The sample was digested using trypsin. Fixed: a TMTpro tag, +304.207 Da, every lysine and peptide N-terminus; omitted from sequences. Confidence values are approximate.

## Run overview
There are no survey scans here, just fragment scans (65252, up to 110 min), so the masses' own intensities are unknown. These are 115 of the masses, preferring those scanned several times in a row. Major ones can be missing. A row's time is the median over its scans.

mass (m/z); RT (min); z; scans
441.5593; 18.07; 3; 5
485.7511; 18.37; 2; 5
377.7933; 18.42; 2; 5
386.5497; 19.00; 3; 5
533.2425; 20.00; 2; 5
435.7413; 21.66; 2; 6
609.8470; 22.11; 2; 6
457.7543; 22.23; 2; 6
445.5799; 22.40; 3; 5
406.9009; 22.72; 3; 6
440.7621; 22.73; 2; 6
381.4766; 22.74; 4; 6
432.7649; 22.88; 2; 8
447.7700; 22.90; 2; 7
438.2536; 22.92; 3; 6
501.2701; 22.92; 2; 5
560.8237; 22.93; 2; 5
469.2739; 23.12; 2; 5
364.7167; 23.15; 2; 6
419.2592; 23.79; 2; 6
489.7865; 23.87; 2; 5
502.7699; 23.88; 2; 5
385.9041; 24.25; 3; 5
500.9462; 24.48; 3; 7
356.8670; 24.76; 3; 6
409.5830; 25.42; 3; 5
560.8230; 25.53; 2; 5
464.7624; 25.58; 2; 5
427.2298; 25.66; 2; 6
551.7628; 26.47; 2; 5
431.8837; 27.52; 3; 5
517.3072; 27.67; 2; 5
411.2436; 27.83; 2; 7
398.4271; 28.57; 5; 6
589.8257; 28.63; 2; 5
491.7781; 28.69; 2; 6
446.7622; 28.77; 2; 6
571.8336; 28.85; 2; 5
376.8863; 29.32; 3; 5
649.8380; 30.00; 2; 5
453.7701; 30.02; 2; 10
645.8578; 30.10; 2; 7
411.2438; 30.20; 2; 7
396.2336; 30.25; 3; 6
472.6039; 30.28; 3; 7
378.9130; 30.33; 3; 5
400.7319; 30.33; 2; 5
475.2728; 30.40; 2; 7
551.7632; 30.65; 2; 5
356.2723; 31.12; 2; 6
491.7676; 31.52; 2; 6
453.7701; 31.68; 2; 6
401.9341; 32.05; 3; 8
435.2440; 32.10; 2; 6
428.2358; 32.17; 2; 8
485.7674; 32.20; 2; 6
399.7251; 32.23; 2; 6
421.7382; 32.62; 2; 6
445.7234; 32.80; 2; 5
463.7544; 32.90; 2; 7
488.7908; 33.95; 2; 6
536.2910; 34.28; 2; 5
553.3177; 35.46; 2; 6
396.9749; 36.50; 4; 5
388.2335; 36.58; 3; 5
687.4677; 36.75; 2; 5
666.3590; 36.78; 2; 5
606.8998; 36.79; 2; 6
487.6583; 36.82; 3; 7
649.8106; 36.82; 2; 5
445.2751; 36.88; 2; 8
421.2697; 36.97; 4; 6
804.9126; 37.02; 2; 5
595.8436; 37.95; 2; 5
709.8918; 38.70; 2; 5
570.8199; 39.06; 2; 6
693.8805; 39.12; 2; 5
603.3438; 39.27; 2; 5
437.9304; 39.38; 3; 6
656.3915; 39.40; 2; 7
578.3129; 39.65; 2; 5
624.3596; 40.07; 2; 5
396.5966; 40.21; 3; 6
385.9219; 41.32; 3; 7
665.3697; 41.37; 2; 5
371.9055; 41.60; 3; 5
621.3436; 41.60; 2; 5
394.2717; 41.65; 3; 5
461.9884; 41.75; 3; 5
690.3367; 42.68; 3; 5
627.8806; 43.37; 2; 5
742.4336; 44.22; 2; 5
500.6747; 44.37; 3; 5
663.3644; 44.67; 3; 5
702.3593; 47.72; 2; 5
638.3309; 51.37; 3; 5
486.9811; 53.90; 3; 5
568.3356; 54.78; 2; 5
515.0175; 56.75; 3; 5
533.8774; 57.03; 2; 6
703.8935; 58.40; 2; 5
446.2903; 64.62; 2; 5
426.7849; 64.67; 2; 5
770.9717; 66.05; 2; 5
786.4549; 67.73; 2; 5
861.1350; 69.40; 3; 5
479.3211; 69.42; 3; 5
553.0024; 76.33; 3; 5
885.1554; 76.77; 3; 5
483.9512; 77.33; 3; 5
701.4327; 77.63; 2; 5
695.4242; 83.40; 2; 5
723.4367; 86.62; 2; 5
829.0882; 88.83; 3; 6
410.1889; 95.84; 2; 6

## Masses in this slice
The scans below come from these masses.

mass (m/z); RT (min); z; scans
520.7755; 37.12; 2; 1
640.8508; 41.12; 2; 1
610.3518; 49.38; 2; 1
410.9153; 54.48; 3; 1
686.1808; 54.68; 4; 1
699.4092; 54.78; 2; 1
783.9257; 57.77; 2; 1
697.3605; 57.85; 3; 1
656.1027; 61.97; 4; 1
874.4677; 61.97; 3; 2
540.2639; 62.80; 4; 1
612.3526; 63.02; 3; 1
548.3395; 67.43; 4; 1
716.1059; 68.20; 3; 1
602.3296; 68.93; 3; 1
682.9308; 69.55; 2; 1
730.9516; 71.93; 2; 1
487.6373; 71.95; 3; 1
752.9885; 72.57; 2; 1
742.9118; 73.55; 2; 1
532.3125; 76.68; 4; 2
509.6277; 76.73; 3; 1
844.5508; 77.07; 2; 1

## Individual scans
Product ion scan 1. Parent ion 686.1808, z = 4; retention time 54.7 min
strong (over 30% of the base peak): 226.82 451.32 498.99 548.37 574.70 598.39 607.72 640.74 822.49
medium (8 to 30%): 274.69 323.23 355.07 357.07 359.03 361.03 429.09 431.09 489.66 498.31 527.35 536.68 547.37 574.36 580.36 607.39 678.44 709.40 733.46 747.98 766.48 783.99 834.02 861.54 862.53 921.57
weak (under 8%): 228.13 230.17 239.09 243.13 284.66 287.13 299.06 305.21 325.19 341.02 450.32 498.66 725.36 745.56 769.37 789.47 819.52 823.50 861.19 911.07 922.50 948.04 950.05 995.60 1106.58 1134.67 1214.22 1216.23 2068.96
Candidates: {"KKTSHINVVLEEK": 0.99}
Explained peaks: b7+++ at 574.70, b8+++ at 607.72, b5+++ at 498.99, b9+++ at 640.74, y4 at 822.49, y1 at 451.32, y3 at 709.40, y2 at 580.36, b6+++ at 536.68, b7++ at 861.54, b5++ at 747.98, b10+++ at 678.44, intact tag at 305.21, y7 at 1134.67, b8++ at 911.07, internal IN at 228.13, internal LE at 243.13

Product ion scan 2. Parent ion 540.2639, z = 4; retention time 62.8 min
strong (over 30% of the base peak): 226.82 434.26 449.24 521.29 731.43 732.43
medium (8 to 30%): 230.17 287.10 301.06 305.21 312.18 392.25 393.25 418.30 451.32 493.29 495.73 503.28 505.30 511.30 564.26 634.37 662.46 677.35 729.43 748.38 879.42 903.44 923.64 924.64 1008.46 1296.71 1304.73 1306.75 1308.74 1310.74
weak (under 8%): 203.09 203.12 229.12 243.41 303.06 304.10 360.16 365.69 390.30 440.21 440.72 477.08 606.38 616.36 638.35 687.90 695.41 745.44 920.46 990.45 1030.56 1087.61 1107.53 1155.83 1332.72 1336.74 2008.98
Candidates: {"ESLNGDMVEMAIDHHR": 0.99}
Explained peaks: b2 at 521.29, b1 at 434.26, y3 at 449.24, b2-H2O at 503.28, y6 at 748.38, y7 at 879.42, y4 at 564.26, y8 at 1008.46, b3 at 634.37, b6-NH3 at 903.44, intact tag at 305.21, y8-H2O++ at 495.73, y5 at 677.35, y2 at 312.18, a2 at 493.29, internal NGD at 287.10, a3 at 606.38, b6 at 920.46, y7++ isotope at 440.72, b3-H2O at 616.36, y9 at 1107.53, y7++ at 440.21, internal GDM at 304.10, y8-H2O at 990.45, internal MVE at 360.16, y6-H2O++ at 365.69

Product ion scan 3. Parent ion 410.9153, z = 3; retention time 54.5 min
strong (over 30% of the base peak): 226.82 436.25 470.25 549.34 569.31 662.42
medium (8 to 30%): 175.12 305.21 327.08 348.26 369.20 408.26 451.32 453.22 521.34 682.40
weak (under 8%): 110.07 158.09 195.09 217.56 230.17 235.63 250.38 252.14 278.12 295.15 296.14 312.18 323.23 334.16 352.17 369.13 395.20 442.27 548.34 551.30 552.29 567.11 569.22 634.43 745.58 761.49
Candidates: {"MILVTGHR": 0.99}
Explained peaks: b1 at 436.25, b2 at 549.34, y4 at 470.25, y5 at 569.31, b3 at 662.42, y3 at 369.20, y1 at 175.12, a1 at 408.26, y6 at 682.40, a2 at 521.34, y4-NH3 at 453.22, intact tag at 305.21, y2 at 312.18, y2-NH3 at 295.15, imm(H) at 110.07, y3-NH3 at 352.17, a3 at 634.43, y5-H2O at 551.30, y4++ at 235.63, y1-NH3 at 158.09, internal GH at 195.09, internal TGH at 296.14, internal VTGH at 395.20, b4 at 761.49, y5-NH3 at 552.29, internal TGH-H2O at 278.12

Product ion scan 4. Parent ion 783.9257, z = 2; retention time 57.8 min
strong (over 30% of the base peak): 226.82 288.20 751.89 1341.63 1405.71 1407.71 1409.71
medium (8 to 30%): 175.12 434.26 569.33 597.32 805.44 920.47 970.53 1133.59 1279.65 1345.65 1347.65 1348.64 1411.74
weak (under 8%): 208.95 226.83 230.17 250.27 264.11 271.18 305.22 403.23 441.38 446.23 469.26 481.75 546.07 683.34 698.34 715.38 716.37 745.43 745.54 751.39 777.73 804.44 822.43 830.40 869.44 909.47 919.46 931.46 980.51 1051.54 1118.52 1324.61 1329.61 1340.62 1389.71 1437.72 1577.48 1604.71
Candidates: {"EYPQSAAIDLR": 0.99}
Explained peaks: y2 at 288.20, y9 at 970.53, b1 at 434.26, b9 at 1279.65, b2 at 597.32, y1 at 175.12, y10 at 1133.59, a2 at 569.33, y2-NH3 at 271.18, b7 at 1051.54, y3 at 403.23, intact tag at 305.22, b4 at 822.43, b6 at 980.51

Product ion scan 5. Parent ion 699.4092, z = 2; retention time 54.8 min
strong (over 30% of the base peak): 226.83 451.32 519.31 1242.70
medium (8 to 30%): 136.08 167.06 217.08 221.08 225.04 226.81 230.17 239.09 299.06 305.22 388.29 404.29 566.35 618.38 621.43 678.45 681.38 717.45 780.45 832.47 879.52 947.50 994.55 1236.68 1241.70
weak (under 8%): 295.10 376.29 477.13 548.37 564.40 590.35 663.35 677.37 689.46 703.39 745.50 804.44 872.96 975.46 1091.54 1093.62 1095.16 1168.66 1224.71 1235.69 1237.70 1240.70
Candidates: {"VDVVDDK": 0.99}
Explained peaks: y1 at 451.32, b2 at 519.31, b5 at 832.47, b3 at 618.38, b4 at 717.45, b6 at 947.50, intact tag at 305.22, y2 at 566.35, y3 at 681.38, b1 at 404.29, y6 at 994.55, y5 at 879.52, y4 at 780.45, a1 at 376.29, a4 at 689.46, y3-H2O at 663.35

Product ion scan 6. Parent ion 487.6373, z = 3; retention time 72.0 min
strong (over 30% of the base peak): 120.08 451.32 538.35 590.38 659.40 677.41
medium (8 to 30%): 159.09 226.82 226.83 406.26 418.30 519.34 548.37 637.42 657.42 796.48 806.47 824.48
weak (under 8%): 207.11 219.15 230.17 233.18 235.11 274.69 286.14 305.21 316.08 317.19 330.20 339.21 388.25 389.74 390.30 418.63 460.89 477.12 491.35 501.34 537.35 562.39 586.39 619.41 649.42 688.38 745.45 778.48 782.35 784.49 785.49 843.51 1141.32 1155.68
Candidates: {"TLASFVSK": 0.99}
Explained peaks: y2 at 538.35, b4 at 677.41, b4-H2O at 659.40, imm(F) at 120.08, b3 at 590.38, y1 at 451.32, b2 at 519.34, b5 at 824.48, y3 at 637.42, b1 at 406.26, b5-H2O at 806.47, a5 at 796.48, a4 at 649.42, intact tag at 305.21, y3-H2O at 619.41, a3 at 562.39, b2-H2O at 501.34, internal SF-CO at 207.11, internal SF at 235.11, y4 at 784.49, a2 at 491.35

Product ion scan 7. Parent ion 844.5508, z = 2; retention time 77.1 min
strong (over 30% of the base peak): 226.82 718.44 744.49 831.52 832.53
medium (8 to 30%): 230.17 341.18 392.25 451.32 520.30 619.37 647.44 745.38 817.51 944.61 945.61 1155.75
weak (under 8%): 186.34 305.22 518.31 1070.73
Candidates: {"SQVVLLPPVK": 0.99}
Explained peaks: y4 at 744.49, b5 isotope at 832.53, b5 at 831.52, b4 at 718.44, b3 at 619.37, b6 isotope at 945.61, b6 at 944.61, y1 at 451.32, y3 at 647.44, b1 at 392.25, b2 at 520.30, intact tag at 305.22

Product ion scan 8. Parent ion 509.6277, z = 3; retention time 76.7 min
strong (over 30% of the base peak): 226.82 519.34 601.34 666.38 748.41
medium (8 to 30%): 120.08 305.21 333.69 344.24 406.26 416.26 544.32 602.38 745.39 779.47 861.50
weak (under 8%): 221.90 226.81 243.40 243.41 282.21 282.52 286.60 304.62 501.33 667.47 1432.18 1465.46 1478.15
Candidates: {"TLM[+15.9949]IFGQGALR": 0.99}
Explained peaks: b2 at 519.34, y6 at 601.34, b3 at 666.38, y7 at 748.41, imm(F) at 120.08, b4 at 779.47, y8 at 861.50, b3-CH4SO at 602.38, b1 at 406.26, y5 at 544.32, intact tag at 305.21, y4 at 416.26, b2-H2O at 501.33

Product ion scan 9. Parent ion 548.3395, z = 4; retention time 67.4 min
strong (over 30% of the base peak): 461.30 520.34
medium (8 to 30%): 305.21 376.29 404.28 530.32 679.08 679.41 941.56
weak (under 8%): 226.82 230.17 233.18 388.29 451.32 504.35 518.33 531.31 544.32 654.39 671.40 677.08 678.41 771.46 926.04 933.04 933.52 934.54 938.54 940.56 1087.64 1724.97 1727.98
Candidates: {"VIRDLADKYGK": 0.70, "something unlisted": 0.30}
Explained peaks: b1 at 404.28, intact tag at 305.21, a1 at 376.29, y1 at 451.32, b7++ at 544.32, b7 at 1087.64, y3 at 671.40, b4-NH3 at 771.46

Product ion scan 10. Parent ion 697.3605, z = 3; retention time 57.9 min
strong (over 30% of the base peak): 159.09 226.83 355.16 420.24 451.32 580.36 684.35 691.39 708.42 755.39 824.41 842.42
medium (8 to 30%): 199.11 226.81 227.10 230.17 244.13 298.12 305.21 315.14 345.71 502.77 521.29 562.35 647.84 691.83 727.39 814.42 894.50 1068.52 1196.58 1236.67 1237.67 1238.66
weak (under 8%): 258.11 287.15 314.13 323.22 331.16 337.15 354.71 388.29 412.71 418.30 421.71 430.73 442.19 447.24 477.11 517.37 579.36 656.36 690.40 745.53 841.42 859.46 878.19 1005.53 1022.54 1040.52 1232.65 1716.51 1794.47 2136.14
Candidates: {"N[+0.9840]TYASPEQWQEK": 0.99}
Explained peaks: b5 at 842.42, y2 at 580.36, y1 at 451.32, b1 at 420.24, y3 at 708.42, internal PEQ at 355.16, b4 at 755.39, b5-H2O at 824.41, b3 at 684.35, y3-NH3 at 691.39, imm(W) at 159.09, b7 at 1068.52, y4 at 894.50, internal PE at 227.10, b2 at 521.29, b8 at 1196.58, y3-H2O++ at 345.71, intact tag at 305.21, y2-H2O at 562.35, internal PE-CO at 199.11, y5-H2O++ at 502.77, internal QW at 315.14, a4 at 727.39, y5-NH3 at 1005.53, internal SPEQ at 442.19, a3 at 656.36, y3-H2O at 690.40, internal PEQ-H2O at 337.15, internal EQ at 258.11, a7 at 1040.52, y3++ at 354.71

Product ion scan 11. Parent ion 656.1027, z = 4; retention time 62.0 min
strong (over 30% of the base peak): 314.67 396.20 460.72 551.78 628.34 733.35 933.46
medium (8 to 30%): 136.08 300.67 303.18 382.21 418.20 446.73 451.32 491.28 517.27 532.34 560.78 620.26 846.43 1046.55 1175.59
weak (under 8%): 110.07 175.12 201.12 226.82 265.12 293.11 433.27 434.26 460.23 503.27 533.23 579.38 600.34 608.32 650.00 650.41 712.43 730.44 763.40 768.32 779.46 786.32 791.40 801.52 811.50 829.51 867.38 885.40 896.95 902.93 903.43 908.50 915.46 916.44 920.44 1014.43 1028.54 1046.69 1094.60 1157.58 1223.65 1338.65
Candidates: {"AGVPTVPGSDGGVESVEEAQK": 0.90}
Explained peaks: b3 at 532.34, y1 at 451.32, b5-H2O at 712.43, b5 at 730.44, y2 at 579.38, b6 at 829.51, y3 at 650.41, b2 at 433.27, a6 at 801.52, y15++ at 896.95, b6-H2O at 811.50, y4 at 779.46, y5 at 908.50, y8 at 1223.65, y7 at 1094.60
Likely co-fragmented peptide: EGHYEISLLSDDGAR/3 at m/z 656.00, with y1 at 175.12, y3 at 303.18, y4 at 418.20, b2 at 491.28, y5 at 533.23, y6 at 620.26, b3 at 628.34, y7 at 733.35, b4 at 791.40, y8 at 846.43, b5 at 920.44, y9 at 933.46, y10 at 1046.55, y11 at 1175.59, y12 at 1338.65

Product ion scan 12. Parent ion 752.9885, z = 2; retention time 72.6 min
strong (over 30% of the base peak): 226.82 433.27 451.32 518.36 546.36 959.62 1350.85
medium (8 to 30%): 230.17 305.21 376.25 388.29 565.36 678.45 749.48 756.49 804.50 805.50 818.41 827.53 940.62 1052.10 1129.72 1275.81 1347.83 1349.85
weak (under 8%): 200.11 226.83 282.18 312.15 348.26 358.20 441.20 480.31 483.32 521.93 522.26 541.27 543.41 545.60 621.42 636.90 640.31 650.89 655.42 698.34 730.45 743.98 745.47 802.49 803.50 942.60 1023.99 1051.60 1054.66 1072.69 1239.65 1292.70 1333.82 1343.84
Candidates: {"AGIPLALNK": 0.99}
Explained peaks: y6 at 959.62, b3 at 546.36, b2 at 433.27, a3 at 518.36, y1 at 451.32, y4 at 749.48, y2 at 565.36, b1 at 376.25, b6 at 827.53, b5 at 756.49, y3 at 678.45, intact tag at 305.21, b7 at 940.62, y8 at 1129.72, b8 at 1054.66, internal PLA at 282.18, a1 at 348.26, y6-NH3 at 942.60, precursor-H2O++ at 743.98, y6++ at 480.31

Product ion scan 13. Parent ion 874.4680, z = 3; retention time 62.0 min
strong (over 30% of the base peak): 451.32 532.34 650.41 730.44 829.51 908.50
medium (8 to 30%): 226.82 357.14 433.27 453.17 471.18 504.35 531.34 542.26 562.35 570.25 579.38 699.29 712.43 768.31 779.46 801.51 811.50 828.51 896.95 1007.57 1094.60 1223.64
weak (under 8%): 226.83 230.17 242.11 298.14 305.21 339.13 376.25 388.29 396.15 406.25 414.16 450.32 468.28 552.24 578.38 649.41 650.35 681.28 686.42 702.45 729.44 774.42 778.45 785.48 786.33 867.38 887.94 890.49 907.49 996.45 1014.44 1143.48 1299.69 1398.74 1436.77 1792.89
The same neutral mass as scan 11, at another charge and at about the same time. The peaks in common include scan 11's y1, y2, y3, y4, y5, y7, y8 and y15++.
Candidates: {"AGVPTVPGSDGGVESVEEAQK": 0.99}
Explained peaks: b6 at 829.51, b3 at 532.34, y1 at 451.32, y5 at 908.50, b5 at 730.44, y3 at 650.41, y2 at 579.38, b6-H2O at 811.50, y4 at 779.46, y15++ at 896.95, a6 at 801.51, internal PGSD at 357.14, a3 at 504.35, b5-H2O at 712.43, y8 at 1223.64, internal PGSDGG at 471.18, b2 at 433.27, y7 at 1094.60, y6 at 1007.57, y2-NH3 at 562.35, b1 at 376.25, b12 at 1299.69, y15-H2O++ at 887.94, internal PGSDG at 414.16, y15 at 1792.89, y5-H2O at 890.49, intact tag at 305.21, b13 at 1398.74, a5 at 702.45, internal PGS at 242.11

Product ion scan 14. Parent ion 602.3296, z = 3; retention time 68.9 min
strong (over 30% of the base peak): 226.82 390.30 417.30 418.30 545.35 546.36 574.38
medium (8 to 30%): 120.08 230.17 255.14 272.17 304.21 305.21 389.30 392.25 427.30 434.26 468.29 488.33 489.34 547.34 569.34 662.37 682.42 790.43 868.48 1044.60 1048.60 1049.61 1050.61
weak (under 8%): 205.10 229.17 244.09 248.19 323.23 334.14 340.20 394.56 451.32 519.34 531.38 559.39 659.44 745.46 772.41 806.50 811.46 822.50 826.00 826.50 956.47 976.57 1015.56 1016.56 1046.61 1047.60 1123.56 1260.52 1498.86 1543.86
Candidates: {"EIN[+0.9840]QFGEITPVPR": 0.98}
Explained peaks: b4 at 790.43, b2 at 547.34, y4 at 468.29, b1 at 434.26, intact tag at 305.21, y5 at 569.34, y6 at 682.42, imm(F) at 120.08, y2-NH3 at 255.14, y8 at 868.48, b3 at 662.37, y2 at 272.17, y7 at 811.46, a2 at 519.34, internal FGE at 334.14, y9 at 1015.56, b7 at 1123.56, b4-H2O at 772.41

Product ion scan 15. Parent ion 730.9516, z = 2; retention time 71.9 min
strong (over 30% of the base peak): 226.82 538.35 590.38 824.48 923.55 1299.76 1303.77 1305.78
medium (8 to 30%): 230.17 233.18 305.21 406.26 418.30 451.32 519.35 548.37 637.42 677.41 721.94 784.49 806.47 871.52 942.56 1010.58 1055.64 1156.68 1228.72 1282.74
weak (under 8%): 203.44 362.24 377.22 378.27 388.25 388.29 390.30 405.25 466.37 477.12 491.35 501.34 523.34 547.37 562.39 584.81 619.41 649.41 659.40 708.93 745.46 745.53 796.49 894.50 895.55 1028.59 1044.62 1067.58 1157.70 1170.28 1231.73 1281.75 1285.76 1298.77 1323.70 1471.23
The same neutral mass as scan 6, in a different charge state and at about the same time. The peaks in common include scan 6's b2, b3, b4, b5, y1, y2, y3 and y4.
Candidates: {"TLASFVSK": 0.99}
Explained peaks: y2 at 538.35, b3 at 590.38, b6 at 923.55, b5 at 824.48, b1 at 406.26, y1 at 451.32, b2 at 519.35, y5 at 871.52, b4 at 677.41, y3 at 637.42, y6 at 942.56, y7 at 1055.64, b7 at 1010.58, y4 at 784.49, b5-H2O at 806.47, intact tag at 305.21, precursor-H2O++ at 721.94, a1 at 378.27, a5 at 796.49, b4-H2O at 659.40, a2 at 491.35, y3-H2O at 619.41, a6 at 895.55, b2-H2O at 501.34, a4 at 649.41, a3 at 562.39

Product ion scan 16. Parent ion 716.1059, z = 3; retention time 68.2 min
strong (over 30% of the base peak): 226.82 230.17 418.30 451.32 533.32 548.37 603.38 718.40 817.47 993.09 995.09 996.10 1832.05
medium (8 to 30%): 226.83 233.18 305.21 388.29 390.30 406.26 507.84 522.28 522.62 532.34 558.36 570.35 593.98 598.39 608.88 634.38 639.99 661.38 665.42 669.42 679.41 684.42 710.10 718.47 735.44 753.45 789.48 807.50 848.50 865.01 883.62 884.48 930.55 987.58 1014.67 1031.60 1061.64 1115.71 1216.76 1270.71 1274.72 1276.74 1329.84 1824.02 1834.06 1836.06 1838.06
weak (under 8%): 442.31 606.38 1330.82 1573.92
Candidates: {"IDQGVLTTMKK": 0.99}
Explained peaks: y1 at 451.32, b2 at 533.32, b1 at 418.30, b5 at 817.47, b4 at 718.40, intact tag at 305.21, y10++ at 865.01, b6 at 930.55, y9++ at 807.50, y6 at 1329.84, y5 at 1216.76, y5++ at 608.88, y2 at 883.62, y6++ at 665.42, a5 at 789.48, y4++ at 558.36, b10++ at 848.50, y3++ at 507.84, y4 at 1115.71, a1 at 390.30, precursor-H2O+++ at 710.10, b3 at 661.38, b7 at 1031.60, y2++ at 442.31

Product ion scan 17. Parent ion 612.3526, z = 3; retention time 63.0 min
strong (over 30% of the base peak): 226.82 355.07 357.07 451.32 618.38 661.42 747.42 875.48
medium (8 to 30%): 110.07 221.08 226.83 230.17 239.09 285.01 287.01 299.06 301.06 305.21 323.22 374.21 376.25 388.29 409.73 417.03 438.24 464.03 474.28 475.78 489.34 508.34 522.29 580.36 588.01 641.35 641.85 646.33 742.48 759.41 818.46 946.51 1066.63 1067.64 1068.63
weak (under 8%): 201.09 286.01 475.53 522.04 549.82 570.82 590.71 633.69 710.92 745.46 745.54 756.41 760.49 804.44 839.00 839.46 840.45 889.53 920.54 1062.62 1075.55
Candidates: {"ALEEAGAEVE[-18.0106]VK": 0.85, "something unlisted": 0.15}
Explained peaks: y3 at 661.42, b4 at 747.42, y1 at 451.32, b6 at 875.48, b3 at 618.38, y4-H2O at 742.48, b2 at 489.34, b5 at 818.46, b7 at 946.51, b1 at 376.25, intact tag at 305.21, y5 at 889.53, b8 at 1075.55, y4 at 760.49

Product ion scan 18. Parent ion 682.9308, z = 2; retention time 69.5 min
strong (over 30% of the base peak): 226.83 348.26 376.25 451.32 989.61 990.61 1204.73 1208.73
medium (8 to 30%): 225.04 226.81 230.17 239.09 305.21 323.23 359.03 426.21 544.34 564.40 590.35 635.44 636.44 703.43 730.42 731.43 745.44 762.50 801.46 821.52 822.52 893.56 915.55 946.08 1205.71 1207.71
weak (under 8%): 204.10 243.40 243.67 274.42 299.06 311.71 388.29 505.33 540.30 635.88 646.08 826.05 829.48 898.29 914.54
Candidates: {"APAWALK": 0.98}
Explained peaks: b1 at 376.25, y1 at 451.32, a1 at 348.26, y6 at 989.61, intact tag at 305.21, y2 at 564.40, b3 at 544.34, y3 at 635.44, b5 at 801.46, internal PAWA at 426.21, y4 at 821.52, b4 at 730.42, b6 at 914.54

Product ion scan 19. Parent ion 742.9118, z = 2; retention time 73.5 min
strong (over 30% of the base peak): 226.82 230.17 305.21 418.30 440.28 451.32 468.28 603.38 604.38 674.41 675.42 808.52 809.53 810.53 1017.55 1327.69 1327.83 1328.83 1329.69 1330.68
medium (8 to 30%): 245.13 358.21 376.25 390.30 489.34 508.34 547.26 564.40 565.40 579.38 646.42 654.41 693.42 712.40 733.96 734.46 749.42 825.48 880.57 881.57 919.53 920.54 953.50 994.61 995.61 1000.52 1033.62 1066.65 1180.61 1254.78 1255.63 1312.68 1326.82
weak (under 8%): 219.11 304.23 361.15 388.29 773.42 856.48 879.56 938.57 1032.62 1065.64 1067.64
Candidates: {"YPFLLSNGNR": 0.90}
Explained peaks: y9 at 1017.55, b1 at 468.28, intact tag at 305.21, a1 at 440.28, b4 at 825.48, b3 at 712.40, y9-NH3 at 1000.52, y5 at 547.26, y7 at 773.42, b5 at 938.57
Likely co-fragmented peptide: LANAPFIK/2 at m/z 741.47, with y1 at 451.32, b2 at 489.34, y2 at 564.40, b3 at 603.38, b4 at 674.41, y4 at 808.52, y5 at 879.56

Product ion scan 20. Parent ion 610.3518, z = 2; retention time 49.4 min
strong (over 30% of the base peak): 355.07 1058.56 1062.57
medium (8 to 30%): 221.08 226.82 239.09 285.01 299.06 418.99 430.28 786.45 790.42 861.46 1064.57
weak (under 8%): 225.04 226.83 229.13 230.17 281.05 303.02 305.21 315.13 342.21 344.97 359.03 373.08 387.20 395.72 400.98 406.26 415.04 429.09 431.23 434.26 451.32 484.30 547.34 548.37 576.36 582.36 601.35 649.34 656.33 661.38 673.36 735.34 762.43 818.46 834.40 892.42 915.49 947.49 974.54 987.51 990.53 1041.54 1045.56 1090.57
Candidates: {"EINEALAR": 0.85, "something unlisted": 0.15}
Explained peaks: b5 at 861.46, y4 at 430.28, y7 at 786.45, b4 at 790.42, b1 at 434.26, b3 at 661.38, b6 at 974.54, b2 at 547.34, y2-NH3 at 229.13, y6-NH3 at 656.33, y3-NH3 at 342.21, intact tag at 305.21, y6 at 673.36, a4 at 762.43, a1 at 406.26, precursor-H2O++ at 601.35

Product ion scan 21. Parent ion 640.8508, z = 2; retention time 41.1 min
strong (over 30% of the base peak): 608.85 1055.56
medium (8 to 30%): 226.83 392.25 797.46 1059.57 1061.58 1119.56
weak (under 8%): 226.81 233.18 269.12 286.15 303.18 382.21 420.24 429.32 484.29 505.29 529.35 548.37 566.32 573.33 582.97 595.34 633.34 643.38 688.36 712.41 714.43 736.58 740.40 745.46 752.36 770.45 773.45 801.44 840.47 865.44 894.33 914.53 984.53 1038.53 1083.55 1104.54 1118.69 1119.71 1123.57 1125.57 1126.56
Candidates: {"DM[+15.9949]ANIIQR": 0.90}
Explained peaks: precursor-CH4SO++ at 608.85, y7-CH4SO at 797.46, a1 at 392.25, b4-CH4SO at 688.36, b5-CH4SO at 801.44, y6 at 714.43, b1 at 420.24, b5 at 865.44, b4 at 752.36, b6-CH4SO at 914.53, y5 at 643.38, y2-NH3 at 286.15, y4 at 529.35, y2 at 303.18

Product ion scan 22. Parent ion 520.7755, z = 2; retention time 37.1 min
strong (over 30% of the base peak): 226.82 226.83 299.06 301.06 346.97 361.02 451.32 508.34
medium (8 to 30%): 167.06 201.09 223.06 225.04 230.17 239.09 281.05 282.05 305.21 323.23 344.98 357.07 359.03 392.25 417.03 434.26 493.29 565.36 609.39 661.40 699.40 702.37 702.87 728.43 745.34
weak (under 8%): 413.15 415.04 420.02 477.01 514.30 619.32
Candidates: not identified

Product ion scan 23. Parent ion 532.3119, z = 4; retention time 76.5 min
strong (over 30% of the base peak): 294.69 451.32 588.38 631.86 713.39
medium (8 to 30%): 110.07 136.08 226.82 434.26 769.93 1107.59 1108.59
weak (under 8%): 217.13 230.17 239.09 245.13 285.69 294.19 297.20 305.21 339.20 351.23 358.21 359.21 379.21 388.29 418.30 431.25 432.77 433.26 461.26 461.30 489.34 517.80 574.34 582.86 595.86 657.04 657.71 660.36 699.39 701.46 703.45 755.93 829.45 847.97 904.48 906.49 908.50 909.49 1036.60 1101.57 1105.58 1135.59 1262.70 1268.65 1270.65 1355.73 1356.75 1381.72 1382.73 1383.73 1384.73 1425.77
Candidates: {"ESRPFILDYLHK": 0.99}
Explained peaks: b8++ at 631.86, y1 at 451.32, y2++ at 294.69, b9++ at 713.39, y2 at 588.38, imm(H) at 110.07, b10++ at 769.93, imm(Y) at 136.08, b1 at 434.26, b6++ at 517.80, intact tag at 305.21, b3++ at 339.20, b8 at 1262.70, b7++ at 574.34, b3-NH3 at 660.36, b11-H2O++ at 829.45, y3++ at 351.23, b5++ at 461.26, y3 at 701.46, b4-NH3++ at 379.21, b9 at 1425.77, b5-NH3 at 904.48, y4++ at 432.77, internal PF at 245.13, internal PF-CO at 217.13, internal PFI at 358.21

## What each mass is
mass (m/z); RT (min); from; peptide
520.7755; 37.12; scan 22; unknown
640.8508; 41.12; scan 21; DM[+15.9949]ANIIQR
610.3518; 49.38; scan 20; EINEALAR
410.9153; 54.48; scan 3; MILVTGHR
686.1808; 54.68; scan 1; KKTSHINVVLEEK
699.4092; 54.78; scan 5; VDVVDDK
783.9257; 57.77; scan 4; EYPQSAAIDLR
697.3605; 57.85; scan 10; N[+0.9840]TYASPEQWQEK
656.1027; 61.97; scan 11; AGVPTVPGSDGGVESVEEAQK
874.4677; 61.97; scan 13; AGVPTVPGSDGGVESVEEAQK
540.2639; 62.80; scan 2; ESLNGDMVEMAIDHHR
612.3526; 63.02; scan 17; ALEEAGAEVE[-18.0106]VK
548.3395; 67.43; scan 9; VIRDLADKYGK (uncertain)
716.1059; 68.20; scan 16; IDQGVLTTMKK
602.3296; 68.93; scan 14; EIN[+0.9840]QFGEITPVPR
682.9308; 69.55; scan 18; APAWALK
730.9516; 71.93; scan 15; TLASFVSK
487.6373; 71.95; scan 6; TLASFVSK
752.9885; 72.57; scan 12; AGIPLALNK
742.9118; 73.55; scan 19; YPFLLSNGNR
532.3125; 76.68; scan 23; ESRPFILDYLHK
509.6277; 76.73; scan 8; TLM[+15.9949]IFGQGALR
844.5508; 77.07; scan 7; SQVVLLPPVK